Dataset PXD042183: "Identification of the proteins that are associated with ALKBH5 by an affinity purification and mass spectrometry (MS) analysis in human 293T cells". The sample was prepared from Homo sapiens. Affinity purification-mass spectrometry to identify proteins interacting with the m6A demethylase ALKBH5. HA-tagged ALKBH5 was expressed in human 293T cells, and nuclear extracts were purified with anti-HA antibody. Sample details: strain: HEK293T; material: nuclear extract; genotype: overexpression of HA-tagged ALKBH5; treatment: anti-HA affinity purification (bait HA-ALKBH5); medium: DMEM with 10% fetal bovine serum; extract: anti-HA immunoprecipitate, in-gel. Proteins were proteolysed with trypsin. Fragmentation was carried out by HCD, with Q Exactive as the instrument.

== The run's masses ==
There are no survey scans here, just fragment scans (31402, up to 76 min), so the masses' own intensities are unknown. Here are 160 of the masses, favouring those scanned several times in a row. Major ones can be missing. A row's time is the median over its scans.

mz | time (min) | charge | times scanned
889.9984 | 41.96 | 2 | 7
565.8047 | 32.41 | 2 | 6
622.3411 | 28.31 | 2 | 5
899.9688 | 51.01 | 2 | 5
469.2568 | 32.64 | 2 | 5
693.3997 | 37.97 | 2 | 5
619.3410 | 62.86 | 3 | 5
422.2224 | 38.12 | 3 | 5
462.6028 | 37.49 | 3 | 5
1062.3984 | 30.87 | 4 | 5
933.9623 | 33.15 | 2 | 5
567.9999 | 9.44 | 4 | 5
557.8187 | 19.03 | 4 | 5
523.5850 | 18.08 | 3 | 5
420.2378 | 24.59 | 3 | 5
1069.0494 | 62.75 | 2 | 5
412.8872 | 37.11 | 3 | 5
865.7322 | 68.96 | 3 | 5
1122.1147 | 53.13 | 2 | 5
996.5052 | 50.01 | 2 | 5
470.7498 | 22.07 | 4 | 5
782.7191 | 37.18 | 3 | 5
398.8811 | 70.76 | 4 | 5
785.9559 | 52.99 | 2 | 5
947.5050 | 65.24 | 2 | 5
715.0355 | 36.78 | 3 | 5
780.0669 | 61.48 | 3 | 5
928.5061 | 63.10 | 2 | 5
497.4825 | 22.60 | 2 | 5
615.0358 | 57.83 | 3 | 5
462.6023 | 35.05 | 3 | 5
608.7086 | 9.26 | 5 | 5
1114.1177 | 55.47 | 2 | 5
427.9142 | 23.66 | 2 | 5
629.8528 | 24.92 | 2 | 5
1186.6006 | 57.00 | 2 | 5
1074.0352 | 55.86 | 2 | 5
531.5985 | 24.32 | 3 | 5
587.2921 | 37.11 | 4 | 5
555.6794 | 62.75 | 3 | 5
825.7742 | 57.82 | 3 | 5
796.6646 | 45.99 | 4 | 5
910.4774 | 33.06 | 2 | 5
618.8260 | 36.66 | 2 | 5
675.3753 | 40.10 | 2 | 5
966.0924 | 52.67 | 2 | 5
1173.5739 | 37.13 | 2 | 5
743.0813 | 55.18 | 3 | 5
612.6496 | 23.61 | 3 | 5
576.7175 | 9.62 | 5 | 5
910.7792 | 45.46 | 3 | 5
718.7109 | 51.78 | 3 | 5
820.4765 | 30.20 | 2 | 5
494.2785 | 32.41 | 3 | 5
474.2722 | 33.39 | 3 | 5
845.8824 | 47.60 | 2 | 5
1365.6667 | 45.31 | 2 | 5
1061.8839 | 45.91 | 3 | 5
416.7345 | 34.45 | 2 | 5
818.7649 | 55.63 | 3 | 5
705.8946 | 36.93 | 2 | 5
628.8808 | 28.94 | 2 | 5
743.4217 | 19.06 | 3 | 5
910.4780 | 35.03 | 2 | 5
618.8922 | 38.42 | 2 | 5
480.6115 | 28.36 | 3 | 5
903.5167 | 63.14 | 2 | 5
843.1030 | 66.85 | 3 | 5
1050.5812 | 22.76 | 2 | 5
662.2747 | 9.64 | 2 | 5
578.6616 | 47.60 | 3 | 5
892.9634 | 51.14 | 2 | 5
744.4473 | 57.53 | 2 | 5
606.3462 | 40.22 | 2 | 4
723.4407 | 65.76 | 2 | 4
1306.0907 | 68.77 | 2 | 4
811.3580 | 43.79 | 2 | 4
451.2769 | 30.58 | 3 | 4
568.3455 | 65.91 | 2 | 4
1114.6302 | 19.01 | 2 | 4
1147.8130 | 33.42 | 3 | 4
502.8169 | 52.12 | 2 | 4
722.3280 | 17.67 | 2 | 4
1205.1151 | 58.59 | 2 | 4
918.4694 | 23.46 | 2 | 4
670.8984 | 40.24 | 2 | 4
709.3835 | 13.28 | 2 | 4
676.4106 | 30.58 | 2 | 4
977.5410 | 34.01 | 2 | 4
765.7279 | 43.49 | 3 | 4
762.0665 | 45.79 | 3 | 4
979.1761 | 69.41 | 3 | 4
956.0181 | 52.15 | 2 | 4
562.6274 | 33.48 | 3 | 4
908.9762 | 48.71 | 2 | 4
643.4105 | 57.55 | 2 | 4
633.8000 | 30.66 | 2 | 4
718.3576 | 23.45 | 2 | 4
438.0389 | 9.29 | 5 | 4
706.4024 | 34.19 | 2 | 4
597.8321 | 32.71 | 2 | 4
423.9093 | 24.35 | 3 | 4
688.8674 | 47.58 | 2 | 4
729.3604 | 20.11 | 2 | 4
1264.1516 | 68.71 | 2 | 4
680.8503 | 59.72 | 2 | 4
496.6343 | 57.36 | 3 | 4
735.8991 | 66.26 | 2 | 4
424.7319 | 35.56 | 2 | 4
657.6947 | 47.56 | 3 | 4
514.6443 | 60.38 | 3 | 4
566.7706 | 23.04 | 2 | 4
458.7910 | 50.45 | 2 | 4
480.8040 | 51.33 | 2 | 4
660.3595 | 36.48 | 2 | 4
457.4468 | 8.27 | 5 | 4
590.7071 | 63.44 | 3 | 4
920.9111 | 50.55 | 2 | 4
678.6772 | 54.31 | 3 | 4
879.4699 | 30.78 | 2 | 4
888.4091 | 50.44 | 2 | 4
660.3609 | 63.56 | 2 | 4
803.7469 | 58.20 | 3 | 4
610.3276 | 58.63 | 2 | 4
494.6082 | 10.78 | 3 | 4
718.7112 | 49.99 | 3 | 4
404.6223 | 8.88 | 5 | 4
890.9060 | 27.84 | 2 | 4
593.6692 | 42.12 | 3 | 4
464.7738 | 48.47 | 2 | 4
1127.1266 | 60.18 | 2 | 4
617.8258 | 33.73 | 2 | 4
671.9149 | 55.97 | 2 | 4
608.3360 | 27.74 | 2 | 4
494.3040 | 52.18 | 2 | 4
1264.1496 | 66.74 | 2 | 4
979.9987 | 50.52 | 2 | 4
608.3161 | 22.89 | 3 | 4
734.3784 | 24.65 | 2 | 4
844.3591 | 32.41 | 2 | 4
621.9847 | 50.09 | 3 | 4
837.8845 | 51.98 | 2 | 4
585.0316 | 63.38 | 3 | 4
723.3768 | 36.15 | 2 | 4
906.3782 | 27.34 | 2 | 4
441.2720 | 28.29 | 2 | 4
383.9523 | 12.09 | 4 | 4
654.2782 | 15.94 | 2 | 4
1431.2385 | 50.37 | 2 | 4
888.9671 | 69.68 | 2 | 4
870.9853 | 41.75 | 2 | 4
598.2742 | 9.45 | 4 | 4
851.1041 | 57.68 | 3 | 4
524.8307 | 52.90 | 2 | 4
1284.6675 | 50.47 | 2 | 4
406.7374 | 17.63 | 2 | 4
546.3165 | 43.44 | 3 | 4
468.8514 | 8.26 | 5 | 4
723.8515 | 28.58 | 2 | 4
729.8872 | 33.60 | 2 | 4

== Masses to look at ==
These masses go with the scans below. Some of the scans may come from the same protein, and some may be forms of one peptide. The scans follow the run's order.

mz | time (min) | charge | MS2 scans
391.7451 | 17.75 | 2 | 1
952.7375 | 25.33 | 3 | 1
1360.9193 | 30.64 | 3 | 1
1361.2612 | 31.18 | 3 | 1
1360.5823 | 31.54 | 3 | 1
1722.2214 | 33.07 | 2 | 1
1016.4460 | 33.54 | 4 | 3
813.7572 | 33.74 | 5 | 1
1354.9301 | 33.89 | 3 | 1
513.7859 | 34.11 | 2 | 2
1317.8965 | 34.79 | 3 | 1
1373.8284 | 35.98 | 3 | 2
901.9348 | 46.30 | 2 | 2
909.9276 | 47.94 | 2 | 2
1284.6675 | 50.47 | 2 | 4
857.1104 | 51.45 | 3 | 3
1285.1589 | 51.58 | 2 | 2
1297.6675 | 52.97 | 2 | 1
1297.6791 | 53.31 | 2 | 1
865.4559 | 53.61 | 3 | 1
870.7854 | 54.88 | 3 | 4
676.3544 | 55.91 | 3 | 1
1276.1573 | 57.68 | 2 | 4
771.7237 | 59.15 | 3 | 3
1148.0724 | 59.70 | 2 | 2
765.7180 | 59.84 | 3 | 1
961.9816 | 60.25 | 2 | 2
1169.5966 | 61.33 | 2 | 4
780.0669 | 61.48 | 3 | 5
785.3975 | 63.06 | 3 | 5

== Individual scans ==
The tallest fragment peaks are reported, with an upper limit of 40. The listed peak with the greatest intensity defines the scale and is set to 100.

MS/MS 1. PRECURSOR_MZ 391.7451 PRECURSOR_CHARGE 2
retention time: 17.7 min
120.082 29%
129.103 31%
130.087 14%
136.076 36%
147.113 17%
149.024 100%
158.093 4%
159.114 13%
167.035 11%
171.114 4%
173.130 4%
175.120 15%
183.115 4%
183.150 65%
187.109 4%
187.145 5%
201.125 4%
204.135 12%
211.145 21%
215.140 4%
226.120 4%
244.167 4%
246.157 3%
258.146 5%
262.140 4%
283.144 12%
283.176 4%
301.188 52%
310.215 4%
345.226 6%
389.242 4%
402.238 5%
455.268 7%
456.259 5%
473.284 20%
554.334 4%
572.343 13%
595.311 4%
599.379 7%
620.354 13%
Top candidate: [+26.0157]-ALVATPGK
Estimated confidence: probable, 85%
Other candidates: other - unlikely, 15%
Annotated peaks:
* 147.113 = y(1)
* 204.135 = y(2)
* 301.188 = y(3)
* 402.238 = y(4)
* 572.343 = y(6)
* 211.145 = b(2)
* 310.215 = b(3)
* 129.103 = y(1)-H2O
* 130.087 = y(1)-NH3
* 187.109 = y(2)-NH3
* 283.176 = y(3)-H2O
* 455.268 = y(5)-H2O
* 554.334 = y(6)-H2O
* 183.150 = a(2)

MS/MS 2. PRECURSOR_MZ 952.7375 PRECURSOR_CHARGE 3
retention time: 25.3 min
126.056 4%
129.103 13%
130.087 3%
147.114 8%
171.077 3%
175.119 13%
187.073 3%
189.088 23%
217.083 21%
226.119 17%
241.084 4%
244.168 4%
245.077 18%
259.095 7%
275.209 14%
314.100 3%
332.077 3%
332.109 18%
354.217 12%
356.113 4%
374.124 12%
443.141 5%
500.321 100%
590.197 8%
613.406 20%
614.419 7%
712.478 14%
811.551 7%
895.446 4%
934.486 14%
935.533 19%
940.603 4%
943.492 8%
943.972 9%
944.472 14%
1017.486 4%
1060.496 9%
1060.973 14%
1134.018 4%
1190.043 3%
Top candidate: SEDEEM[+15.9949]SEDEEDDSSGEEVVIPQKK
Estimated confidence: probable, 90%
Annotated peaks:
* 147.114 = y(1)
* 275.209 = y(2)
* 500.321 = y(4)
* 613.406 = y(5)
* 712.478 = y(6)
* 811.551 = y(7)
* 1060.496 = y(19)++
* 1134.018 = y(20)++
* 217.083 = b(2)
* 332.109 = b(3)
* 590.197 = b(5)
* 129.103 = y(1)-H2O
* 130.087 = y(1)-NH3
* 314.100 = b(3)-H2O
* 443.141 = b(4)-H2O
* 189.088 = a(2)
* 187.073 = int(GE)
* 226.119 = int(PQ)
* 241.084 = int(EE-H2O)
* 245.077 = int(ED)
* 259.095 = int(EE)
* 354.217 = int(PQK)
* 356.113 = int(EDE-H2O)
* 374.124 = int(EDE)

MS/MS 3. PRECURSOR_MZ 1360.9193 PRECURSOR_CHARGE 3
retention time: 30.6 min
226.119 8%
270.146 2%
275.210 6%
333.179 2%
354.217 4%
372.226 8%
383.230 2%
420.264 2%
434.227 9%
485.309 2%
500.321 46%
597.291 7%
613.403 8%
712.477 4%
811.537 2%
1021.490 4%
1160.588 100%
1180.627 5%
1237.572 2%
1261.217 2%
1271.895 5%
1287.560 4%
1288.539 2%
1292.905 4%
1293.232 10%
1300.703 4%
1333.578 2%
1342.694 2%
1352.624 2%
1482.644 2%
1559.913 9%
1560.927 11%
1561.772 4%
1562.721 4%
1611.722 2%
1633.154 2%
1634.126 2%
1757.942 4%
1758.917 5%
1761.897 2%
Top candidate: MAPPPKEVEEDSEDEEM[+15.9949]SEDEEDDSSGEEVVIPQKK as its M+2 isotope
Estimated confidence: unlikely, 30%
Other candidates: M[+15.9949]APPPKEVEEDSEDEEMSEDEEDDSSGEEVVIPQKK as its M+2 isotope - unlikely, 30%; other - possible, 40%
The site of the modification is ambiguous.
Annotated peaks for the first candidate:
* 275.210 = y(2)
* 500.321 = y(4)
* 613.403 = y(5)
* 712.477 = y(6)
* 811.537 = y(7)
* 1300.703 = y(12)
* 354.217 = int(PQK)
* 420.264 = int(PPPK)

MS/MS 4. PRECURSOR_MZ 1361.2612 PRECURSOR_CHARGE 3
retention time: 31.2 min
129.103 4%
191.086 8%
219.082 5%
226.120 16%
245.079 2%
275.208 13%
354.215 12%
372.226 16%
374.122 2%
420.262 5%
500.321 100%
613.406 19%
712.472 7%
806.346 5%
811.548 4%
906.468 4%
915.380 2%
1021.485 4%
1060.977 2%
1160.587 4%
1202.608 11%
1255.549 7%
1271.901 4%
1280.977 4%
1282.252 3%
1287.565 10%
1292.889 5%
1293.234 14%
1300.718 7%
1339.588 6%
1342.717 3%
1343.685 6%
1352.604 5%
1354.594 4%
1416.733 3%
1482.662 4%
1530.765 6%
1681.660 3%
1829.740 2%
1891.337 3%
Top candidate: M[+15.9949]APPPKEVEEDSEDEEMSEDEEDDSSGEEVVIPQKK as its M+3 isotope
Estimated confidence: possible, 55%
Other candidates: MAPPPKEVEEDSEDEEM[+15.9949]SEDEEDDSSGEEVVIPQKK as its M+3 isotope - unlikely, 5%; other - possible, 40%
The site of the modification is ambiguous.
Annotated peaks for the first candidate:
* 275.208 = y(2)
* 500.321 = y(4)
* 613.406 = y(5)
* 712.472 = y(6)
* 811.548 = y(7)
* 1300.718 = y(12)
* 1530.765 = y(14)
* 1287.565 = y(34)+++
* 219.082 = b(2)
* 129.103 = y(1)-H2O
* 1829.740 = b(33)-H2O++
* 191.086 = a(2)
* 1354.594 = precursor-NH3+++
* 226.120 = int(PQ)
* 245.079 = int(ED)
* 354.215 = int(PQK)
* 374.122 = int(EED)
* 420.262 = int(PPPK)

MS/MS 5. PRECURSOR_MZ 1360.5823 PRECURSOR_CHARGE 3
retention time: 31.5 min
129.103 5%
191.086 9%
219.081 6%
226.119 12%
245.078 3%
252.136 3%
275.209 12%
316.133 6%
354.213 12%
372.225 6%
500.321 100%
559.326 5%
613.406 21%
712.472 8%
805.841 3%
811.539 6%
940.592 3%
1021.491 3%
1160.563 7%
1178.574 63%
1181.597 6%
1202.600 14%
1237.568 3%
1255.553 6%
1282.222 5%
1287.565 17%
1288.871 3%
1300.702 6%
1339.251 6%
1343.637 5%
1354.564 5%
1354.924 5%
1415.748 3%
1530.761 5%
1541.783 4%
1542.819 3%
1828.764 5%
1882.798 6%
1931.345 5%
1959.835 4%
Top candidate: M[+15.9949]APPPKEVEEDSEDEEMSEDEEDDSSGEEVVIPQKK as its M+1 isotope
Estimated confidence: probable, 90%
Annotated peaks:
* 275.209 = y(2)
* 500.321 = y(4)
* 613.406 = y(5)
* 712.472 = y(6)
* 811.539 = y(7)
* 940.592 = y(8)
* 1300.702 = y(12)
* 1415.748 = y(13)
* 1530.761 = y(14)
* 1287.565 = y(34)+++
* 219.081 = b(2)
* 316.133 = b(3)
* 1828.764 = b(16)
* 129.103 = y(1)-H2O
* 252.136 = b(3)-CH4SO
* 191.086 = a(2)
* 1354.564 = precursor-NH3+++
* 226.119 = int(PQ)
* 245.078 = int(ED)
* 354.213 = int(PQK)

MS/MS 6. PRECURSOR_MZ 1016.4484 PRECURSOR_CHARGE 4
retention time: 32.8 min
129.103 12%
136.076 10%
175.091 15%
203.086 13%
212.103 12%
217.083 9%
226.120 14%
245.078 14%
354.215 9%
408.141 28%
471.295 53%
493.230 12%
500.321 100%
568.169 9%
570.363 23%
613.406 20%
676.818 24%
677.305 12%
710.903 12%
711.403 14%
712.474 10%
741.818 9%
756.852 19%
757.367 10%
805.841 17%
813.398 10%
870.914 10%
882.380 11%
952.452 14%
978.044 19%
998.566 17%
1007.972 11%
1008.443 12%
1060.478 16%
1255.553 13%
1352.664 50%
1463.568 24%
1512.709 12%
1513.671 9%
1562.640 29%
Relative to scan 2, this peptide measures about 1206.57 Da heavier. Recurring here: scan 2's y(4), y(5), y(6) and y(19)++.
Top candidate: MAPPPKEVEEDSEDEEMSEDEEDDSSGEEVVIPQKK
Estimated confidence: possible, 60%
Other candidates: other - possible, 40%
Annotated peaks:
* 500.321 = y(4)
* 613.406 = y(5)
* 712.474 = y(6)
* 952.452 = y(17)++
* 1060.478 = y(19)++
* 203.086 = b(2)
* 129.103 = y(1)-H2O
* 175.091 = a(2)
* 354.215 = int(PQK)

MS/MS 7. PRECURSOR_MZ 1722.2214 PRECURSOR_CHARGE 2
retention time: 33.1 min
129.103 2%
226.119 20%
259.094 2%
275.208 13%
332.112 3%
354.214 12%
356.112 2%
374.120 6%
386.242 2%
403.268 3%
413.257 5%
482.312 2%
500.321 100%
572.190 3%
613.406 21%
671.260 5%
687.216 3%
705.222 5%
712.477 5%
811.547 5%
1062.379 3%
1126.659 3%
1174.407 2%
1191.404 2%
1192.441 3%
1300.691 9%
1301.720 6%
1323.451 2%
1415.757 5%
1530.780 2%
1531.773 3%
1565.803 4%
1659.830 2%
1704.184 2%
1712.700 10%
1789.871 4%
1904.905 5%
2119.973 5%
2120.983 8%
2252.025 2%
Top candidate: EVEEDSEDEEMSEDEEDDSSGEEVVIPQKK as its M+2 isotope
Estimated confidence: probable, 90%
Annotated peaks:
* 275.208 = y(2)
* 403.268 = y(3)
* 500.321 = y(4)
* 613.406 = y(5)
* 712.477 = y(6)
* 811.547 = y(7)
* 1126.659 = y(10)
* 1300.691 = y(12)
* 1415.757 = y(13)
* 1530.780 = y(14)
* 1659.830 = y(15)
* 2119.973 = y(19)
* 1062.379 = b(9)
* 1191.404 = b(10)
* 129.103 = y(1)-H2O
* 386.242 = y(3)-NH3
* 482.312 = y(4)-H2O
* 671.260 = b(6)-H2O
* 1712.700 = precursor-NH3++
* 226.119 = int(PQ)
* 259.094 = int(EE)
* 332.112 = int(EDS)
* 354.214 = int(PQK)
* 356.112 = int(EED-H2O)
* 374.120 = int(EED)
* 1531.773 = y(14) iso1
* 2120.983 = y(19) iso1

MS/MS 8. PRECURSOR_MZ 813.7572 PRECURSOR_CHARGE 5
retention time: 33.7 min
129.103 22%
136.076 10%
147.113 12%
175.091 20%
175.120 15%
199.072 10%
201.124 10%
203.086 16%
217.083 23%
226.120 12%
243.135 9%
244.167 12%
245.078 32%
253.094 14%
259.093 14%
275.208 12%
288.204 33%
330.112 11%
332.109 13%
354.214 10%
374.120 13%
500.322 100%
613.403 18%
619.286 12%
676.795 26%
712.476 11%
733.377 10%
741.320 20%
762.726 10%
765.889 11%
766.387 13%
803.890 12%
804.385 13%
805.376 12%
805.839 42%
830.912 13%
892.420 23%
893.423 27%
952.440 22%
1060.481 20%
Top candidate: MAPPPKEVEEDSEDEEMSEDEEDDSSGEEVVIPQKK as its M+2 isotope
Estimated confidence: probable, 90%
Annotated peaks:
* 147.113 = y(1)
* 275.208 = y(2)
* 500.322 = y(4)
* 613.403 = y(5)
* 712.476 = y(6)
* 765.889 = y(14)++
* 952.440 = y(17)++
* 1060.481 = y(19)++
* 203.086 = b(2)
* 129.103 = y(1)-H2O
* 733.377 = b(7)-H2O
* 175.091 = a(2)
* 332.109 = int(EDS)
* 354.214 = int(PQK)
* 374.120 = int(EED)
* 766.387 = y(14)++ iso1

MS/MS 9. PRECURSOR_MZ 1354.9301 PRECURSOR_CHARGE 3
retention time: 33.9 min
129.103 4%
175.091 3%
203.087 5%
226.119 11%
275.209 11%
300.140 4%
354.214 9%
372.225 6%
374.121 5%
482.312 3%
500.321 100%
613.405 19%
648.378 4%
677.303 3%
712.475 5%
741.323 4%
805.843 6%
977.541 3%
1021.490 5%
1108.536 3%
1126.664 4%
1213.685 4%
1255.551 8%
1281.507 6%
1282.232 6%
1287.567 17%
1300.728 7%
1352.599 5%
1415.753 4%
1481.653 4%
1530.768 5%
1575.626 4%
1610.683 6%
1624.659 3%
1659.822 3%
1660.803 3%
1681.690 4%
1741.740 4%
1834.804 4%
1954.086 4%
Compared with scan 2, the neutral mass is about 1206.58 Da heavier. Recurring here: scan 2's y(2), y(4), y(5) and y(6).
Top candidate: MAPPPKEVEEDSEDEEMSEDEEDDSSGEEVVIPQKK
Estimated confidence: probable, 90%
Annotated peaks:
* 275.209 = y(2)
* 500.321 = y(4)
* 613.405 = y(5)
* 712.475 = y(6)
* 1126.664 = y(10)
* 1213.685 = y(11)
* 1300.728 = y(12)
* 1415.753 = y(13)
* 1530.768 = y(14)
* 1659.822 = y(15)
* 1287.567 = y(34)+++
* 203.087 = b(2)
* 300.140 = b(3)
* 1108.536 = b(10)
* 129.103 = y(1)-H2O
* 482.312 = y(4)-H2O
* 175.091 = a(2)
* 226.119 = int(PQ)
* 354.214 = int(PQK)
* 374.121 = int(EED)
* 648.378 = int(PPPKEV)

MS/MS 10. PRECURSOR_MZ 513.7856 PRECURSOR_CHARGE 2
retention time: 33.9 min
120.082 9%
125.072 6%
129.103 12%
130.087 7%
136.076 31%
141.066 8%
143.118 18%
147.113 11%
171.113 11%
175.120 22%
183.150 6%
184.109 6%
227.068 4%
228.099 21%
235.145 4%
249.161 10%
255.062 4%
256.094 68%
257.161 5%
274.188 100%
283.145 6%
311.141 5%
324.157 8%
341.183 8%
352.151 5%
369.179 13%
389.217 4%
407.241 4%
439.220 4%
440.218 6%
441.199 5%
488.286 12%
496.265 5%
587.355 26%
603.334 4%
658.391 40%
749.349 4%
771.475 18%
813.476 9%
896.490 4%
Top candidate: [+26.0157]-NDLAVVDVR
Estimated confidence: probable, 85%
Other candidates: other - unlikely, 15%
Annotated peaks:
* 175.120 = y(1)
* 274.188 = y(2)
* 389.217 = y(3)
* 488.286 = y(4)
* 587.355 = y(5)
* 658.391 = y(6)
* 771.475 = y(7)
* 141.066 = b(1)
* 256.094 = b(2)
* 369.179 = b(3)
* 440.218 = b(4)
* 257.161 = y(2)-NH3
* 352.151 = b(3)-NH3
* 228.099 = a(2)
* 341.183 = a(3)
* 143.118 = int(AV-CO)
* 171.113 = int(AV)

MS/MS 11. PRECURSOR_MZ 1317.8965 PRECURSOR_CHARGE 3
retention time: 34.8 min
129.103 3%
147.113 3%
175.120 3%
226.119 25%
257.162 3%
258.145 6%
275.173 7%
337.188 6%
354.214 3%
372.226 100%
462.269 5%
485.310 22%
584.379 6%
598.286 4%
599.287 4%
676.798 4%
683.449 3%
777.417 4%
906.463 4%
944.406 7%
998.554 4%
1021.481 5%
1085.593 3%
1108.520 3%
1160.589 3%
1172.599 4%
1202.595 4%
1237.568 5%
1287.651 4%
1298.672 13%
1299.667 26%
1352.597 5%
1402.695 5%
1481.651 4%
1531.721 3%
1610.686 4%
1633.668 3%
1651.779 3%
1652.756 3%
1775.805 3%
Top candidate: MAPPPKEVEEDSEDEEM[+15.9949]SEDEEDDSSGEEVVIPQK as its M+1 isotope
Estimated confidence: likely, 65%
Other candidates: M[+15.9949]APPPKEVEEDSEDEEMSEDEEDDSSGEEVVIPQK as its M+1 isotope - unlikely, 20%
The site of the modification is ambiguous.
Annotated peaks for the first candidate:
* 147.113 = y(1)
* 275.173 = y(2)
* 372.226 = y(3)
* 485.310 = y(4)
* 584.379 = y(5)
* 683.449 = y(6)
* 998.554 = y(9)
* 1085.593 = y(10)
* 1287.651 = y(12)
* 1402.695 = y(13)
* 1531.721 = y(14)
* 1775.805 = y(16)
* 129.103 = y(1)-H2O
* 257.162 = y(2)-H2O
* 258.145 = y(2)-NH3
* 354.214 = y(3)-H2O
* 462.269 = y(8)-H2O++
* 944.406 = y(17)-NH3++
* 226.119 = int(PQ)

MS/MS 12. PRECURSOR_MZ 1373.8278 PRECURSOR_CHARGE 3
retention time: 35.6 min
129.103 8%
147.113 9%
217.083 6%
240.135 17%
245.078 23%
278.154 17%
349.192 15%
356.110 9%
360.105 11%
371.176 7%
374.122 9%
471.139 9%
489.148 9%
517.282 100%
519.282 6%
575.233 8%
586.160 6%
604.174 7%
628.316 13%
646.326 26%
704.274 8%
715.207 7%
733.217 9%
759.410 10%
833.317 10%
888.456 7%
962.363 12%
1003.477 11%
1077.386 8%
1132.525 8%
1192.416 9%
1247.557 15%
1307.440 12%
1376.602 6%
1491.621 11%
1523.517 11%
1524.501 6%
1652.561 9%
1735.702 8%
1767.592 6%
Top candidate: KEDSDEEEDDDSEEDEEDDEDEDEDEDEIEPAAMK
Estimated confidence: confident, 99%
Annotated peaks:
* 147.113 = y(1)
* 278.154 = y(2)
* 349.192 = y(3)
* 517.282 = y(5)
* 646.326 = y(6)
* 759.410 = y(7)
* 888.456 = y(8)
* 1003.477 = y(9)
* 1132.525 = y(10)
* 1247.557 = y(11)
* 1376.602 = y(12)
* 1491.621 = y(13)
* 1735.702 = y(15)
* 575.233 = b(5)
* 704.274 = b(6)
* 833.317 = b(7)
* 962.363 = b(8)
* 1077.386 = b(9)
* 1192.416 = b(10)
* 1307.440 = b(11)
* 1523.517 = b(13)
* 1652.561 = b(14)
* 1767.592 = b(15)
* 129.103 = y(1)-H2O
* 628.316 = y(6)-H2O
* 240.135 = b(2)-H2O
* 217.083 = int(SE)
* 245.078 = int(ED)
* 356.110 = int(DEE-H2O)
* 360.105 = int(EDD)
* 371.176 = int(PAAM)
* 374.122 = int(DEE)
* 489.148 = int(EEDD)

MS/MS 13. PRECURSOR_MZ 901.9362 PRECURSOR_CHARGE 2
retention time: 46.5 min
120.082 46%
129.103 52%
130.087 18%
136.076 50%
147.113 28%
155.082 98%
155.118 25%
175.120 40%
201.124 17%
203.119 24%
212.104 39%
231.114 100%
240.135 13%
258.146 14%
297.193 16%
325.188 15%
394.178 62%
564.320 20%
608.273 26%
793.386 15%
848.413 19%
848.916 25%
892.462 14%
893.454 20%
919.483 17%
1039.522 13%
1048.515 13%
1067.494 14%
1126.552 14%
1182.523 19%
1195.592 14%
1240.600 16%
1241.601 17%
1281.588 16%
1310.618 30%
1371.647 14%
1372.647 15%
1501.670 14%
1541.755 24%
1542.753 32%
Top candidate: no peptide assigned

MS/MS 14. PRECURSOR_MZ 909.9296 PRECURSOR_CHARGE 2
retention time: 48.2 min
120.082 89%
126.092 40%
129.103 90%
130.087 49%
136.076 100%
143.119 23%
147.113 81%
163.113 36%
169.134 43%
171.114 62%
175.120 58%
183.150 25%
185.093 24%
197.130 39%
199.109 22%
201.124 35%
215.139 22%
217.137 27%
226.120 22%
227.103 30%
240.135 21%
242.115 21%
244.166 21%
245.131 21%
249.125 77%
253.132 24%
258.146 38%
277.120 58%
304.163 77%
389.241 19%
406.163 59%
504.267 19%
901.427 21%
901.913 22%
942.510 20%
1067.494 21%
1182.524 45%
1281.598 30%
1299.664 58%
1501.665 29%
Top candidate: [+42.0106]-KFGYVDFESAEDLEK
Estimated confidence: possible, 55%
Other candidates: K[+42.0106]FGYVDFESAEDLEK - unlikely, 15%; other - unlikely, 30%
The site of the modification is ambiguous.
Annotated peaks for the first candidate:
* 147.113 = y(1)
* 389.241 = y(3)
* 504.267 = y(4)
* 1067.494 = y(9)
* 1182.524 = y(10)
* 1281.598 = y(11)
* 1501.665 = y(13)
* 171.114 = b(1)
* 129.103 = y(1)-H2O
* 130.087 = y(1)-NH3
* 258.146 = y(2)-H2O
* 143.119 = a(1)
* 901.427 = precursor-NH3++
* 120.082 = imm(F)
* 136.076 = imm(Y)

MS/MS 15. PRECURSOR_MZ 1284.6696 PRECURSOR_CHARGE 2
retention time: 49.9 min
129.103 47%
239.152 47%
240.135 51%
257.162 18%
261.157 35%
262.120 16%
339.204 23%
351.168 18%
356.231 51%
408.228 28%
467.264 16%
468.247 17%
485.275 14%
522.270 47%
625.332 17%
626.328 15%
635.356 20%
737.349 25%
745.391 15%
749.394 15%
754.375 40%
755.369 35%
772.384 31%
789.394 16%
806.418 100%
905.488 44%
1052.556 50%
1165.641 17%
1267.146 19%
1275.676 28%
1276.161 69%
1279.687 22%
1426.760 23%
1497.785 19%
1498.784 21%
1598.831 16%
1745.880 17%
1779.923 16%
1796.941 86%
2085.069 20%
Top candidate: QKVEGTEPTTAFNLFVGNLNFNK
Estimated confidence: confident, 99%
Annotated peaks:
* 261.157 = y(2)
* 408.228 = y(3)
* 522.270 = y(4)
* 635.356 = y(5)
* 749.394 = y(6)
* 806.418 = y(7)
* 905.488 = y(8)
* 1052.556 = y(9)
* 1165.641 = y(10)
* 1279.687 = y(11)
* 1426.760 = y(12)
* 1497.785 = y(13)
* 1598.831 = y(14)
* 1796.941 = y(16)
* 257.162 = b(2)
* 356.231 = b(3)
* 485.275 = b(4)
* 772.384 = b(7)
* 129.103 = y(1)-H2O
* 789.394 = y(7)-NH3
* 1779.923 = y(16)-NH3
* 239.152 = b(2)-H2O
* 240.135 = b(2)-NH3
* 339.204 = b(3)-NH3
* 467.264 = b(4)-H2O
* 468.247 = b(4)-NH3
* 625.332 = b(6)-H2O
* 754.375 = b(7)-H2O
* 755.369 = b(7)-NH3
* 1745.880 = b(16)-NH3
* 1276.161 = precursor-NH3++
* 262.120 = int(FN)
* 1498.784 = y(13) iso1

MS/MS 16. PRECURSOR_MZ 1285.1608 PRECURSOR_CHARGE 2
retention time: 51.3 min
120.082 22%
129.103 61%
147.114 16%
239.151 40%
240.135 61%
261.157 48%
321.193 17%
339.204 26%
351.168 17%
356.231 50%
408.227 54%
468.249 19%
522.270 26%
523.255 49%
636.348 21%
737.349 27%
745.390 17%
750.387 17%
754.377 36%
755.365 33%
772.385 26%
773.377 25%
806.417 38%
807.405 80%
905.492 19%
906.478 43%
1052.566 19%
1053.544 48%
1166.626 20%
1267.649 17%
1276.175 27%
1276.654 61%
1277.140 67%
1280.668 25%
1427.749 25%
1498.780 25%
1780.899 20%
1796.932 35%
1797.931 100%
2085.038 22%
Relative to scan 15, this peptide measures about 0.98 Da heavier. Recurring here: scan 15's b(3), b(7), y(2) and y(3). Moved by the same mass: scan 15's y(4) to 523.255, y(6) to 750.387, y(7) to 807.405, y(8) to 906.478, y(9) to 1053.544.
Top candidate: QKVEGTEPTTAFNLFVGNLN[+0.9840]FNK
Estimated confidence: probable, 95%
Annotated peaks:
* 147.114 = y(1)
* 261.157 = y(2)
* 408.227 = y(3)
* 523.255 = y(4)
* 750.387 = y(6)
* 807.405 = y(7)
* 906.478 = y(8)
* 1053.544 = y(9)
* 1166.626 = y(10)
* 1280.668 = y(11)
* 1427.749 = y(12)
* 1498.780 = y(13)
* 1797.931 = y(16)
* 2085.038 = y(19)
* 356.231 = b(3)
* 772.385 = b(7)
* 129.103 = y(1)-H2O
* 1780.899 = y(16)-NH3
* 239.151 = b(2)-H2O
* 240.135 = b(2)-NH3
* 339.204 = b(3)-NH3
* 468.249 = b(4)-NH3
* 754.377 = b(7)-H2O
* 755.365 = b(7)-NH3
* 1276.654 = precursor-NH3++
* 120.082 = imm(F)

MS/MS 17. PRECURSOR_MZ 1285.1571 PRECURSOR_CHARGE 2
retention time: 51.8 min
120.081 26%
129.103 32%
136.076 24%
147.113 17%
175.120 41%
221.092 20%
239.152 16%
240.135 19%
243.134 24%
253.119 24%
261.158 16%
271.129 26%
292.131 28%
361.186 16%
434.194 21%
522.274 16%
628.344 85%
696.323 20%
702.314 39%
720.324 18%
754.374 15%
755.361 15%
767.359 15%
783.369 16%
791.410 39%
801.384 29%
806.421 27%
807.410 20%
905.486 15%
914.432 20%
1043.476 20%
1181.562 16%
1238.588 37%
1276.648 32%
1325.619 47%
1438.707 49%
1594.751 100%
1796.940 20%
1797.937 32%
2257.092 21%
The same precursor as scan 16 and at about the same time. A modification may sit on another residue here, which would move the fragments between the two sites. Shared peaks include that scan's y(1), y(2) and y(16).
Top candidate: QKVEGTEPTTAFN[+0.9840]LFVGNLNFNK
Estimated confidence: possible, 60%
Other candidates: QKVEGTEPTTAFNLFVGNLNFNK as its M+1 isotope - unlikely, 10%; other - unlikely, 30%
Deamidation and a 13C precursor both add about 1 Da.
Annotated peaks for the first candidate:
* 147.113 = y(1)
* 261.158 = y(2)
* 522.274 = y(4)
* 806.421 = y(7)
* 905.486 = y(8)
* 1797.937 = y(16)
* 129.103 = y(1)-H2O
* 791.410 = y(14)-H2O++
* 239.152 = b(2)-H2O
* 240.135 = b(2)-NH3
* 754.374 = b(7)-H2O
* 755.361 = b(7)-NH3
* 1276.648 = precursor-NH3++
* 120.081 = imm(F)

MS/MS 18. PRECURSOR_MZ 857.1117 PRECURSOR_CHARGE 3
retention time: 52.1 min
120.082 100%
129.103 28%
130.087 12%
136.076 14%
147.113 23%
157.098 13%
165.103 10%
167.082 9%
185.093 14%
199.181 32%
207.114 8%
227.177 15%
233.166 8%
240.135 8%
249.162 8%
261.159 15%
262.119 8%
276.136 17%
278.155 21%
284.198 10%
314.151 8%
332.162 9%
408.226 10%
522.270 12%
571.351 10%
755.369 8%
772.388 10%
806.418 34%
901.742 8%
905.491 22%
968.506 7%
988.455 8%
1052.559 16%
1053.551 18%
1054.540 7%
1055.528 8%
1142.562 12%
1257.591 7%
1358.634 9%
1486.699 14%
Top candidate: QKVEGTEPTTAFNLFVGNLNFNK as its M+1 isotope
Estimated confidence: likely, 75%
Other candidates: QKVEGTEPTTAFN[+0.9840]LFVGNLNFNK - unlikely, 10%
Deamidation and a 13C precursor both add about 1 Da.
Annotated peaks for the first candidate:
* 147.113 = y(1)
* 261.159 = y(2)
* 408.226 = y(3)
* 522.270 = y(4)
* 806.418 = y(7)
* 905.491 = y(8)
* 1052.559 = y(9)
* 772.388 = b(7)
* 1142.562 = b(11)
* 129.103 = y(1)-H2O
* 130.087 = y(1)-NH3
* 240.135 = b(2)-NH3
* 755.369 = b(7)-NH3
* 157.098 = int(VG)
* 262.119 = int(FN)
* 120.082 = imm(F)

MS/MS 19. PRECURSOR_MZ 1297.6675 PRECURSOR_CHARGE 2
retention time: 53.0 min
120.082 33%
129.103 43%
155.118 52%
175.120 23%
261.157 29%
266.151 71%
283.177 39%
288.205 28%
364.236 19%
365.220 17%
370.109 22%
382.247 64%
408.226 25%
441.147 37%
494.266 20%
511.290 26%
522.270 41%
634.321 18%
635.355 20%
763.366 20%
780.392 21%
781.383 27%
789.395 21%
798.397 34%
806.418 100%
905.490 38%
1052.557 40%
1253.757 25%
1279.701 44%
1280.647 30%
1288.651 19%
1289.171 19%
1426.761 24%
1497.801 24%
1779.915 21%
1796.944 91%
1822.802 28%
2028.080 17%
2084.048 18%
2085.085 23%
Against scan 15, this peptide measures about 26.00 Da heavier. Recurring here: that scan's y(5), y(7), y(8), y(9), y(11), y(12), y(13) and y(16). Shifted by that mass: scan 15's b(7) to 798.397.
Top candidate: [+26.0157]-QKVEGTEPTTAFNLFVGNLNFNK
Estimated confidence: possible, 60%
Other candidates: other - possible, 40%
Annotated peaks:
* 261.157 = y(2)
* 408.226 = y(3)
* 522.270 = y(4)
* 635.355 = y(5)
* 806.418 = y(7)
* 905.490 = y(8)
* 1052.557 = y(9)
* 1279.701 = y(11)
* 1426.761 = y(12)
* 1497.801 = y(13)
* 1796.944 = y(16)
* 2084.048 = y(19)
* 283.177 = b(2)
* 382.247 = b(3)
* 511.290 = b(4)
* 798.397 = b(7)
* 129.103 = y(1)-H2O
* 789.395 = y(7)-NH3
* 1779.915 = y(16)-NH3
* 266.151 = b(2)-NH3
* 364.236 = b(3)-H2O
* 365.220 = b(3)-NH3
* 494.266 = b(4)-NH3
* 780.392 = b(7)-H2O
* 781.383 = b(7)-NH3
* 1289.171 = precursor-NH3++
* 120.082 = imm(F)

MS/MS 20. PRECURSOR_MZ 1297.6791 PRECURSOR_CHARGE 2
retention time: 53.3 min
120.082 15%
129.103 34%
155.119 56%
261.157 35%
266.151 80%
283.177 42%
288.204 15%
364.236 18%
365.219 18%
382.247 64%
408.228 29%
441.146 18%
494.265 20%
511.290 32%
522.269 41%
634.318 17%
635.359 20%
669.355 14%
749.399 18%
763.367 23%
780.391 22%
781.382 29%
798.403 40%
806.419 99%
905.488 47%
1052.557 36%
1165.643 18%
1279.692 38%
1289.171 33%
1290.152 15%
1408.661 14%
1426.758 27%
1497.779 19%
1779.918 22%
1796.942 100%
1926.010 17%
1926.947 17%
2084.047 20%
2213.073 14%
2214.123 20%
Top candidate: [+26.0157]-QKVEGTEPTTAFNLFVGNLNFNK
Estimated confidence: possible, 45%
Other candidates: other - possible, 55%
Annotated peaks:
* 261.157 = y(2)
* 408.228 = y(3)
* 522.269 = y(4)
* 635.359 = y(5)
* 749.399 = y(6)
* 806.419 = y(7)
* 905.488 = y(8)
* 1052.557 = y(9)
* 1165.643 = y(10)
* 1279.692 = y(11)
* 1426.758 = y(12)
* 1796.942 = y(16)
* 2084.047 = y(19)
* 283.177 = b(2)
* 382.247 = b(3)
* 511.290 = b(4)
* 669.355 = b(6)
* 798.403 = b(7)
* 129.103 = y(1)-H2O
* 1779.918 = y(16)-NH3
* 266.151 = b(2)-NH3
* 364.236 = b(3)-H2O
* 365.219 = b(3)-NH3
* 494.265 = b(4)-NH3
* 780.391 = b(7)-H2O
* 781.382 = b(7)-NH3
* 120.082 = imm(F)

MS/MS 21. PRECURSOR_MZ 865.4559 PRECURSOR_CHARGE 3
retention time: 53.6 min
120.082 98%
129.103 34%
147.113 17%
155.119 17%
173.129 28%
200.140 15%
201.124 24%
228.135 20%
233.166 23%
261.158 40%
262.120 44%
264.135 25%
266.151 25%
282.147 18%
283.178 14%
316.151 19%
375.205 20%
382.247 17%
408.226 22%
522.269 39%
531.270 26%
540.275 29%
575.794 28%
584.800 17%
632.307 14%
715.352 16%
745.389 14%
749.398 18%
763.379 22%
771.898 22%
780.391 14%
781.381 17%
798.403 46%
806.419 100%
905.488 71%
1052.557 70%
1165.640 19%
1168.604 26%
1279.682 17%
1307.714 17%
Compared with scan 15, the neutral mass is about 26.02 Da heavier. Recurring here: scan 15's y(3), y(4), y(6), y(7), y(8), y(9), y(10) and y(11). Moved by the same mass: scan 15's b(2) to 283.178, b(3) to 382.247, b(7) to 798.403.
Top candidate: [+26.0157]-QKVEGTEPTTAFNLFVGNLNFNK
Estimated confidence: probable, 85%
Other candidates: other - unlikely, 15%
Annotated peaks:
* 147.113 = y(1)
* 261.158 = y(2)
* 408.226 = y(3)
* 522.269 = y(4)
* 749.398 = y(6)
* 375.205 = y(6)++
* 806.419 = y(7)
* 905.488 = y(8)
* 1052.557 = y(9)
* 1165.640 = y(10)
* 1279.682 = y(11)
* 283.178 = b(2)
* 382.247 = b(3)
* 798.403 = b(7)
* 584.800 = b(11)++
* 715.352 = b(13)++
* 771.898 = b(14)++
* 129.103 = y(1)-H2O
* 266.151 = b(2)-NH3
* 780.391 = b(7)-H2O
* 781.381 = b(7)-NH3
* 540.275 = b(10)-H2O++
* 575.794 = b(11)-H2O++
* 763.379 = b(14)-NH3++
* 200.140 = int(NL-CO)
* 228.135 = int(NL)
* 262.120 = int(FN)
* 632.307 = int(PTTAFN)
* 120.082 = imm(F)

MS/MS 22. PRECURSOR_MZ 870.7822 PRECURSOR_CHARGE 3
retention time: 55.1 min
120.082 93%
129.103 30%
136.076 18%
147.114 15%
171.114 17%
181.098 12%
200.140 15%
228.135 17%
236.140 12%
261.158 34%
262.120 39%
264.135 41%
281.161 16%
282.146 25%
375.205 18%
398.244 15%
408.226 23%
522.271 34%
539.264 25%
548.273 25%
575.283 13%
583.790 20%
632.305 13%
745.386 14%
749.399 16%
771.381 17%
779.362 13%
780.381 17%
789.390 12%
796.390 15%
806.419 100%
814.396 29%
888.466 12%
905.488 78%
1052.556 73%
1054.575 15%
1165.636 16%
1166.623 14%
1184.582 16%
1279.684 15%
Against scan 15, the neutral mass is about 42.00 Da heavier. Shared peaks include that scan's y(3), y(4), y(6), y(7), y(8), y(9), y(10) and y(11). Shifted by that mass: that scan's b(7) to 814.396.
Top candidate: [+42.0106]-QKVEGTEPTTAFNLFVGNLNFNK
Estimated confidence: probable, 90%
Annotated peaks:
* 147.114 = y(1)
* 261.158 = y(2)
* 408.226 = y(3)
* 522.271 = y(4)
* 749.399 = y(6)
* 375.205 = y(6)++
* 806.419 = y(7)
* 905.488 = y(8)
* 1052.556 = y(9)
* 1165.636 = y(10)
* 1279.684 = y(11)
* 398.244 = b(3)
* 814.396 = b(7)
* 1184.582 = b(11)
* 129.103 = y(1)-H2O
* 789.390 = y(7)-NH3
* 888.466 = y(8)-NH3
* 281.161 = b(2)-H2O
* 282.146 = b(2)-NH3
* 796.390 = b(7)-H2O
* 548.273 = b(10)-H2O++
* 583.790 = b(11)-H2O++
* 771.381 = b(14)-NH3++
* 200.140 = int(NL-CO)
* 228.135 = int(NL)
* 262.120 = int(FN)
* 632.305 = int(PTTAFN)
* 120.082 = imm(F)

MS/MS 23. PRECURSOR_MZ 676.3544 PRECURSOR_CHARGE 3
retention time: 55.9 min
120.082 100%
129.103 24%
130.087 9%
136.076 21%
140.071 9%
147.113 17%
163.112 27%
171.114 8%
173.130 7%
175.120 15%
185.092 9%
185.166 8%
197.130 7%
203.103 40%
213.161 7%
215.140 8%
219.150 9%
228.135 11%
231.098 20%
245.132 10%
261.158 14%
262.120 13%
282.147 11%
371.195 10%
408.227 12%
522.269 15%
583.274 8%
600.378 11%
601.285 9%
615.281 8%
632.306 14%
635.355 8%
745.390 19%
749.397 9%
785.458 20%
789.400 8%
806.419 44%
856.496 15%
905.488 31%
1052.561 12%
Compared with scan 15, this peptide measures about 541.28 Da lighter. The peaks in common include scan 15's y(2), y(3), y(4), y(5), y(6), y(7), y(8) and y(9). Shifted by that mass: scan 15's b(7) to 231.098 (b(2) here).
Top candidate: TEPTTAFNLFVGNLNFNK
Estimated confidence: confident, 99%
Annotated peaks:
* 147.113 = y(1)
* 261.158 = y(2)
* 408.227 = y(3)
* 522.269 = y(4)
* 635.355 = y(5)
* 749.397 = y(6)
* 806.419 = y(7)
* 905.488 = y(8)
* 1052.561 = y(9)
* 231.098 = b(2)
* 601.285 = b(6)
* 129.103 = y(1)-H2O
* 130.087 = y(1)-NH3
* 789.400 = y(7)-NH3
* 583.274 = b(6)-H2O
* 203.103 = a(2)
* 228.135 = int(NL)
* 262.120 = int(FN)
* 371.195 = int(PTTA)
* 632.306 = int(PTTAFN)
* 120.082 = imm(F)

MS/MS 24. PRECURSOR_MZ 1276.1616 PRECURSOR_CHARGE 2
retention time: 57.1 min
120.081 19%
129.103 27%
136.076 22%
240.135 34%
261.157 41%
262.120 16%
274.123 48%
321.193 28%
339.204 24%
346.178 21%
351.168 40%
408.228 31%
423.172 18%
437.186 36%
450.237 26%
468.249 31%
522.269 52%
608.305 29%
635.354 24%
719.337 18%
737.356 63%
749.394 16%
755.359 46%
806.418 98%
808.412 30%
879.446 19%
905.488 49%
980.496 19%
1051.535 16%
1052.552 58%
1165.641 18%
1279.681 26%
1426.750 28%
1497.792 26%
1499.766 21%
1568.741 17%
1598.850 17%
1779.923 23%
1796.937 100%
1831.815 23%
Relative to scan 15, the neutral mass is about 17.02 Da lighter. The peaks in common include scan 15's y(8), y(9), y(10), y(11), y(12), y(13), y(14) and y(16). Shifted by that mass: scan 15's b(4) to 468.249, b(7) to 755.359.
Top candidate: [-17.0265]-QKVEGTEPTTAFNLFVGNLNFNK
Estimated confidence: probable, 90%
Annotated peaks:
* 261.157 = y(2)
* 408.228 = y(3)
* 522.269 = y(4)
* 635.354 = y(5)
* 749.394 = y(6)
* 806.418 = y(7)
* 905.488 = y(8)
* 1052.552 = y(9)
* 1165.641 = y(10)
* 1279.681 = y(11)
* 1426.750 = y(12)
* 1497.792 = y(13)
* 1598.850 = y(14)
* 1796.937 = y(16)
* 240.135 = b(2)
* 339.204 = b(3)
* 468.249 = b(4)
* 755.359 = b(7)
* 129.103 = y(1)-H2O
* 1779.923 = y(16)-NH3
* 321.193 = b(3)-H2O
* 450.237 = b(4)-H2O
* 608.305 = b(6)-H2O
* 737.356 = b(7)-H2O
* 262.120 = int(FN)
* 120.081 = imm(F)
Another precursor seems to contribute: LC[+57.0215]YVALDFEQEMATAASSSSLEK [z=2] - b(2) 274.123, b(3) 437.186, y(8) 808.412, y(9) 879.446, y(10) 980.496, y(11) 1051.535

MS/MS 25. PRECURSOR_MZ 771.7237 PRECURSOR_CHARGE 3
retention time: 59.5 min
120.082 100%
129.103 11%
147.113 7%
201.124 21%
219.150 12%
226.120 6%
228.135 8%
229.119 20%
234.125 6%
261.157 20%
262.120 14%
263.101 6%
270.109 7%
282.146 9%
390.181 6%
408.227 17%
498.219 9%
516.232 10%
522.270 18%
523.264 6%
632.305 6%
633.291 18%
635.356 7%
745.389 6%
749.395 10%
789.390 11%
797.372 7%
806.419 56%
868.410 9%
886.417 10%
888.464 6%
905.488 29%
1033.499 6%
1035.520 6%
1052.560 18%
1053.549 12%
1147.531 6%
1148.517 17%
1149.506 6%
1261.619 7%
Compared with scan 16, the neutral mass is about 256.16 Da lighter. Recurring here: scan 16's y(1), y(2) and y(3). Moved by the same mass: scan 16's b(7) to 516.232 (b(5) here).
Top candidate: VEGTEPTTAFN[+0.9840]LFVGNLNFNK
Estimated confidence: probable, 85%
Other candidates: VEGTEPTTAFNLFVGNLNFNK as its M+1 isotope - unlikely, 10%
Deamidation and a 13C precursor both add about 1 Da.
Annotated peaks for the first candidate:
* 147.113 = y(1)
* 261.157 = y(2)
* 408.227 = y(3)
* 522.270 = y(4)
* 635.356 = y(5)
* 749.395 = y(6)
* 806.419 = y(7)
* 905.488 = y(8)
* 1052.560 = y(9)
* 229.119 = b(2)
* 516.232 = b(5)
* 886.417 = b(9)
* 1033.499 = b(10)
* 1148.517 = b(11)
* 129.103 = y(1)-H2O
* 789.390 = y(7)-NH3
* 888.464 = y(8)-NH3
* 498.219 = b(5)-H2O
* 797.372 = b(8)-H2O
* 868.410 = b(9)-H2O
* 201.124 = a(2)
* 228.135 = int(NL)
* 234.125 = int(NF-CO)
* 262.120 = int(NF)
* 633.291 = int(PTTAFN[+0.9840])
* 120.082 = imm(F)

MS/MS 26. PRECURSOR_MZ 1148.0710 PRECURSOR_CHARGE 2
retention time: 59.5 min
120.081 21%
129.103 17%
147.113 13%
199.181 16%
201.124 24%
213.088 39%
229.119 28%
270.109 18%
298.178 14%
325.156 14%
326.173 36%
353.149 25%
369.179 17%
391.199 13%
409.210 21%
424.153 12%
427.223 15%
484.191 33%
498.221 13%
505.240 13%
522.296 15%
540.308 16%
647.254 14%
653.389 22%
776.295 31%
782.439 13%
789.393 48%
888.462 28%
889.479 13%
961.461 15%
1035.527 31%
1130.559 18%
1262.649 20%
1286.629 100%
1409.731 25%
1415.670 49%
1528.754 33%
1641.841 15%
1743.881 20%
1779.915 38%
Top candidate: VEGTEPTTAFNLFVGNLNFN[-17.0265]K
Estimated confidence: likely, 70%
Other candidates: VEGTEPTTAFNLFVGNLN[-17.0265]FNK - unlikely, 5%; other - unlikely, 25%
The site of the modification is ambiguous.
Annotated peaks for the first candidate:
* 147.113 = y(1)
* 391.199 = y(3)
* 505.240 = y(4)
* 789.393 = y(7)
* 888.462 = y(8)
* 1035.527 = y(9)
* 1262.649 = y(11)
* 1409.731 = y(12)
* 1779.915 = y(16)
* 229.119 = b(2)
* 129.103 = y(1)-H2O
* 369.179 = b(4)-H2O
* 498.221 = b(5)-H2O
* 201.124 = a(2)
* 120.081 = imm(F)

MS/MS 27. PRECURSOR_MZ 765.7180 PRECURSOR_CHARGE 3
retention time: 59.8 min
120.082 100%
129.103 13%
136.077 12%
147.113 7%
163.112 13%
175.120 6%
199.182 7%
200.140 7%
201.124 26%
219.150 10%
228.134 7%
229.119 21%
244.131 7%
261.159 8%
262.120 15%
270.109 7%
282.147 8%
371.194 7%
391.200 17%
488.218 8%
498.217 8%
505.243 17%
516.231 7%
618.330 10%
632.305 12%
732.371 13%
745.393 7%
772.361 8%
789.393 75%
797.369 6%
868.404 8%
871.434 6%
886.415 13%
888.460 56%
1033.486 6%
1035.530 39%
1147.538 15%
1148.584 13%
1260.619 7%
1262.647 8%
Compared with scan 25, the neutral mass is about 18.02 Da lighter. Shared peaks include that scan's b(2), b(5), b(9), b(10) and y(1).
Top candidate: VEGTEPTTAFNLFVGNLNFN[-17.0265]K
Estimated confidence: possible, 60%
Other candidates: VEGTEPTTAFNLFVGNLN[-17.0265]FNK - unlikely, 15%; other - unlikely, 25%
The site of the modification is ambiguous.
Annotated peaks for the first candidate:
* 147.113 = y(1)
* 244.131 = y(2)
* 391.200 = y(3)
* 505.243 = y(4)
* 618.330 = y(5)
* 732.371 = y(6)
* 789.393 = y(7)
* 888.460 = y(8)
* 1035.530 = y(9)
* 1262.647 = y(11)
* 229.119 = b(2)
* 516.231 = b(5)
* 886.415 = b(9)
* 1033.486 = b(10)
* 1147.538 = b(11)
* 1260.619 = b(12)
* 129.103 = y(1)-H2O
* 488.218 = y(4)-NH3
* 772.361 = y(7)-NH3
* 871.434 = y(8)-NH3
* 498.217 = b(5)-H2O
* 797.369 = b(8)-H2O
* 868.404 = b(9)-H2O
* 201.124 = a(2)
* 200.140 = int(NL-CO)
* 228.134 = int(NL)
* 261.159 = int(LF)
* 262.120 = int(FN)
* 371.194 = int(PTTA)
* 632.305 = int(PTTAFN)
* 120.082 = imm(F)

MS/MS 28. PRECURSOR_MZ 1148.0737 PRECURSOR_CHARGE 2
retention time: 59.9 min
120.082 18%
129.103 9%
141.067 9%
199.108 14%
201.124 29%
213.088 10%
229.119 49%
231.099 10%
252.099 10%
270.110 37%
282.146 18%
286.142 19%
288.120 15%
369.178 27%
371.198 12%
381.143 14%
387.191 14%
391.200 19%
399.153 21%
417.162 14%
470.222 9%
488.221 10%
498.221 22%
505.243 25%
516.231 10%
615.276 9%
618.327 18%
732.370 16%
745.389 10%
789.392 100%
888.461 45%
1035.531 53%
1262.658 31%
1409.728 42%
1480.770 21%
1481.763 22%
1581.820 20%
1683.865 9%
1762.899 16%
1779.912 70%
Top candidate: VEGTEPTTAFNLFVGNLNFN[-17.0265]K
Estimated confidence: likely, 70%
Other candidates: VEGTEPTTAFNLFVGNLN[-17.0265]FNK - unlikely, 5%; other - unlikely, 25%
The site of the modification is ambiguous.
Annotated peaks for the first candidate:
* 391.200 = y(3)
* 505.243 = y(4)
* 618.327 = y(5)
* 732.370 = y(6)
* 789.392 = y(7)
* 888.461 = y(8)
* 1035.531 = y(9)
* 1262.658 = y(11)
* 1409.728 = y(12)
* 1480.770 = y(13)
* 1581.820 = y(14)
* 1779.912 = y(16)
* 229.119 = b(2)
* 286.142 = b(3)
* 387.191 = b(4)
* 516.231 = b(5)
* 129.103 = y(1)-H2O
* 488.221 = y(4)-NH3
* 1762.899 = y(16)-NH3
* 369.178 = b(4)-H2O
* 498.221 = b(5)-H2O
* 201.124 = a(2)
* 199.108 = int(PT)
* 213.088 = int(TE-H2O)
* 231.099 = int(TE)
* 270.110 = int(EGT-H2O)
* 288.120 = int(EGT)
* 417.162 = int(EGTE)
* 120.082 = imm(F)
* 1481.763 = y(13) iso1

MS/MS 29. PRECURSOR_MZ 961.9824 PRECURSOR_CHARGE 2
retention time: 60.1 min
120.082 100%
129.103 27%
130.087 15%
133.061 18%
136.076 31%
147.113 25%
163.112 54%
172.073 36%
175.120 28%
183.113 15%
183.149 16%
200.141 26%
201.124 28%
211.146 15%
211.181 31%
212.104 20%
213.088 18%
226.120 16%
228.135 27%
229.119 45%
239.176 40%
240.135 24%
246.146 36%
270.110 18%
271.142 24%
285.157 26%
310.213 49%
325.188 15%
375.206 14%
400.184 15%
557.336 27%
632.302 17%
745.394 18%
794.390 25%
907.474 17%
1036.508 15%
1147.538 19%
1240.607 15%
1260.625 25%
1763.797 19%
Top candidate: VEGTEPTTAFNLFVGNLN
Estimated confidence: probable, 85%
Other candidates: other - unlikely, 15%
Annotated peaks:
* 133.061 = y(1)
* 246.146 = y(2)
* 229.119 = b(2)
* 1147.538 = b(11)
* 1260.625 = b(12)
* 228.135 = y(2)-H2O
* 400.184 = y(4)-NH3
* 201.124 = a(2)
* 271.142 = int(VGN)
* 285.157 = int(GNL)
* 375.206 = int(FNL)
* 120.082 = imm(F)

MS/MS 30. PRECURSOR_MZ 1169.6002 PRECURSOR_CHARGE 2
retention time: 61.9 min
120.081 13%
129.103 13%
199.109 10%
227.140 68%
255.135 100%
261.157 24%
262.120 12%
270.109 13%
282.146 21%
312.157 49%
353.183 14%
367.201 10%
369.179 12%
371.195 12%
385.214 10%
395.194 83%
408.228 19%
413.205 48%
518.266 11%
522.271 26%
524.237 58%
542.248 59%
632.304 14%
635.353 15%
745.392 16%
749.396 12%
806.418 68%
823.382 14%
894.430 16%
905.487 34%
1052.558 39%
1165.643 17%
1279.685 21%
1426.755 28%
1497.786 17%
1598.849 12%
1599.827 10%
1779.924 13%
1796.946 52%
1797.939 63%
Against scan 21, the neutral mass is about 256.16 Da lighter. The peaks in common include that scan's y(3), y(4), y(6), y(7), y(8), y(9), y(10) and y(11). Moved by the same mass: scan 21's b(7) to 542.248 (b(5) here).
Top candidate: [+26.0157]-VEGTEPTTAFNLFVGNLNFNK
Estimated confidence: probable, 90%
Annotated peaks:
* 261.157 = y(2)
* 408.228 = y(3)
* 522.271 = y(4)
* 635.353 = y(5)
* 749.396 = y(6)
* 806.418 = y(7)
* 905.487 = y(8)
* 1052.558 = y(9)
* 1165.643 = y(10)
* 1279.685 = y(11)
* 1426.755 = y(12)
* 1497.786 = y(13)
* 1598.849 = y(14)
* 1796.946 = y(16)
* 255.135 = b(2)
* 312.157 = b(3)
* 413.205 = b(4)
* 542.248 = b(5)
* 129.103 = y(1)-H2O
* 1779.924 = y(16)-NH3
* 395.194 = b(4)-H2O
* 524.237 = b(5)-H2O
* 823.382 = b(8)-H2O
* 894.430 = b(9)-H2O
* 227.140 = a(2)
* 199.109 = int(PT)
* 262.120 = int(FN)
* 371.195 = int(PTTA)
* 518.266 = int(PTTAF)
* 632.304 = int(PTTAFN)
* 120.081 = imm(F)
* 1797.939 = y(16) iso1

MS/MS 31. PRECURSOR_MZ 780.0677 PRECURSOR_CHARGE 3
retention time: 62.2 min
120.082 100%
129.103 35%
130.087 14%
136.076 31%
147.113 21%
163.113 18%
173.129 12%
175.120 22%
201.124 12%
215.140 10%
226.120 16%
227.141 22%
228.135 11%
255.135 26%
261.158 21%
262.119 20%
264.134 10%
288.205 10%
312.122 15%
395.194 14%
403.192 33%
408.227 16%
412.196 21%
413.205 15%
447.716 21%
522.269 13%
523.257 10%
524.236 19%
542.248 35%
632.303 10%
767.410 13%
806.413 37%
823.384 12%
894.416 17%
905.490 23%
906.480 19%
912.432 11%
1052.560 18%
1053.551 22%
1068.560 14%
The same neutral mass as scan 30, at another charge and at about the same time. The peaks in common include that scan's b(4), b(5), y(2), y(3), y(4), y(7), y(8) and y(9).
Top candidate: [+26.0157]-VEGTEPTTAFNLFVGNLNFNK
Estimated confidence: likely, 80%
Other candidates: other - unlikely, 20%
Annotated peaks:
* 147.113 = y(1)
* 261.158 = y(2)
* 408.227 = y(3)
* 522.269 = y(4)
* 806.413 = y(7)
* 905.490 = y(8)
* 1052.560 = y(9)
* 255.135 = b(2)
* 413.205 = b(4)
* 542.248 = b(5)
* 912.432 = b(9)
* 129.103 = y(1)-H2O
* 130.087 = y(1)-NH3
* 395.194 = b(4)-H2O
* 524.236 = b(5)-H2O
* 823.384 = b(8)-H2O
* 894.416 = b(9)-H2O
* 227.141 = a(2)
* 228.135 = int(NL)
* 262.119 = int(FN)
* 632.303 = int(PTTAFN)
* 120.082 = imm(F)

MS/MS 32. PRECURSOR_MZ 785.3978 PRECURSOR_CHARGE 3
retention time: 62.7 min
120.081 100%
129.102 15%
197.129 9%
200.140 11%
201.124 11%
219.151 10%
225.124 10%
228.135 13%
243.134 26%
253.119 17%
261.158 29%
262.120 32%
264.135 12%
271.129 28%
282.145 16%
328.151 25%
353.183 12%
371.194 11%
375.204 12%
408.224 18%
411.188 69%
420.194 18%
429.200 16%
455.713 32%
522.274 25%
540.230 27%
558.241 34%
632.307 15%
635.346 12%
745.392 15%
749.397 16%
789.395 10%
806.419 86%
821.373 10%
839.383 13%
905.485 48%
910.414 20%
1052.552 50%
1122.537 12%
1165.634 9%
Relative to scan 22, this peptide measures about 256.15 Da lighter. Shared peaks include scan 22's y(3), y(4), y(6), y(6)++, y(7), y(8), y(9) and y(10). Moved by the same mass: that scan's b(7) to 558.241 (b(5) here).
Top candidate: [+42.0106]-VEGTEPTTAFNLFVGNLNFNK
Estimated confidence: probable, 90%
Annotated peaks:
* 261.158 = y(2)
* 408.224 = y(3)
* 522.274 = y(4)
* 635.346 = y(5)
* 749.397 = y(6)
* 375.204 = y(6)++
* 806.419 = y(7)
* 905.485 = y(8)
* 1052.552 = y(9)
* 1165.634 = y(10)
* 271.129 = b(2)
* 328.151 = b(3)
* 429.200 = b(4)
* 558.241 = b(5)
* 129.102 = y(1)-H2O
* 789.395 = y(7)-NH3
* 253.119 = b(2)-H2O
* 411.188 = b(4)-H2O
* 540.230 = b(5)-H2O
* 839.383 = b(8)-H2O
* 910.414 = b(9)-H2O
* 243.134 = a(2)
* 200.140 = int(NL-CO)
* 228.135 = int(NL)
* 262.120 = int(FN)
* 371.194 = int(PTTA)
* 632.307 = int(PTTAFN)
* 120.081 = imm(F)

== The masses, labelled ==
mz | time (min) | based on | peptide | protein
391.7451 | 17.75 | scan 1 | [+26.0157]-ALVATPGK | NCL
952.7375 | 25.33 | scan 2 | SEDEEM[+15.9949]SEDEEDDSSGEEVVIPQKK | NCL
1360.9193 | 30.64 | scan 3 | MAPPPKEVEEDSEDEEM[+15.9949]SEDEEDDSSGEEVVIPQKK as its M+2 isotope (only a guess) | NCL, if the peptide is right
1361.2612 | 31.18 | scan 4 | M[+15.9949]APPPKEVEEDSEDEEMSEDEEDDSSGEEVVIPQKK as its M+3 isotope (uncertain) | NCL, if the peptide is right
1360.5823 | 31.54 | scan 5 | M[+15.9949]APPPKEVEEDSEDEEMSEDEEDDSSGEEVVIPQKK as its M+1 isotope | NCL
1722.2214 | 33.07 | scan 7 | EVEEDSEDEEMSEDEEDDSSGEEVVIPQKK as its M+2 isotope | NCL
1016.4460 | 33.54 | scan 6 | MAPPPKEVEEDSEDEEMSEDEEDDSSGEEVVIPQKK (uncertain) | NCL, if the peptide is right
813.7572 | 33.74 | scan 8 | MAPPPKEVEEDSEDEEMSEDEEDDSSGEEVVIPQKK as its M+2 isotope | NCL
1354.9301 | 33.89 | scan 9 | MAPPPKEVEEDSEDEEMSEDEEDDSSGEEVVIPQKK | NCL
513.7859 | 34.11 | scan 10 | [+26.0157]-NDLAVVDVR | NCL
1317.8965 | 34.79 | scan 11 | MAPPPKEVEEDSEDEEM[+15.9949]SEDEEDDSSGEEVVIPQK as its M+1 isotope (site uncertain) | NCL
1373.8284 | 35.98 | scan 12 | KEDSDEEEDDDSEEDEEDDEDEDEDEDEIEPAAMK | NCL
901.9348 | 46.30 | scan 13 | no label | -
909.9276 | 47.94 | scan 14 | [+42.0106]-KFGYVDFESAEDLEK (uncertain) | NCL, if the peptide is right
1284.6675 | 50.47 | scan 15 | QKVEGTEPTTAFNLFVGNLNFNK | NCL
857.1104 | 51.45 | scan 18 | QKVEGTEPTTAFNLFVGNLNFNK as its M+1 isotope (uncertain) | NCL
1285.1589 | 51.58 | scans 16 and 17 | QKVEGTEPTTAFNLFVGNLN[+0.9840]FNK | NCL
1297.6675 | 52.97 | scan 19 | [+26.0157]-QKVEGTEPTTAFNLFVGNLNFNK (uncertain) | NCL, if the peptide is right
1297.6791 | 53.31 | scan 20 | [+26.0157]-QKVEGTEPTTAFNLFVGNLNFNK (only a guess) | NCL, if the peptide is right
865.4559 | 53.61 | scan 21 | [+26.0157]-QKVEGTEPTTAFNLFVGNLNFNK | NCL
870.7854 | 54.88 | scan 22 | [+42.0106]-QKVEGTEPTTAFNLFVGNLNFNK | NCL
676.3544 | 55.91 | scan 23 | TEPTTAFNLFVGNLNFNK | NCL
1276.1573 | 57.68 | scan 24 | [-17.0265]-QKVEGTEPTTAFNLFVGNLNFNK | NCL
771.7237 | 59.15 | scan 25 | VEGTEPTTAFN[+0.9840]LFVGNLNFNK | NCL
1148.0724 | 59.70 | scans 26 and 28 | VEGTEPTTAFNLFVGNLNFN[-17.0265]K (uncertain) | NCL, if the peptide is right
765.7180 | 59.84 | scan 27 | VEGTEPTTAFNLFVGNLNFN[-17.0265]K (uncertain) | NCL, if the peptide is right
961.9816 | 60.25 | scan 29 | VEGTEPTTAFNLFVGNLN | NCL
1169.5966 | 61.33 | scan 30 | [+26.0157]-VEGTEPTTAFNLFVGNLNFNK | NCL
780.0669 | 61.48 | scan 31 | [+26.0157]-VEGTEPTTAFNLFVGNLNFNK (uncertain) | NCL, if the peptide is right
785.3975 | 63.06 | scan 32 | [+42.0106]-VEGTEPTTAFNLFVGNLNFNK | NCL

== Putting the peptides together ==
- Scans 1, 2, 5, 7, 8, 9, 10, 11, 12, 15, 16, 18, 21, 22, 23, 24, 25, 29, 30 and 32: 11 peptides of Nucleolin (NCL, P19338). These scans cover residues 17-52, 117-124, 142-176, 296-318 and 334-342 of its 710 residues. Scans 3, 4, 6, 14, 17, 19, 20, 26, 27, 28 and 31 may belong here too.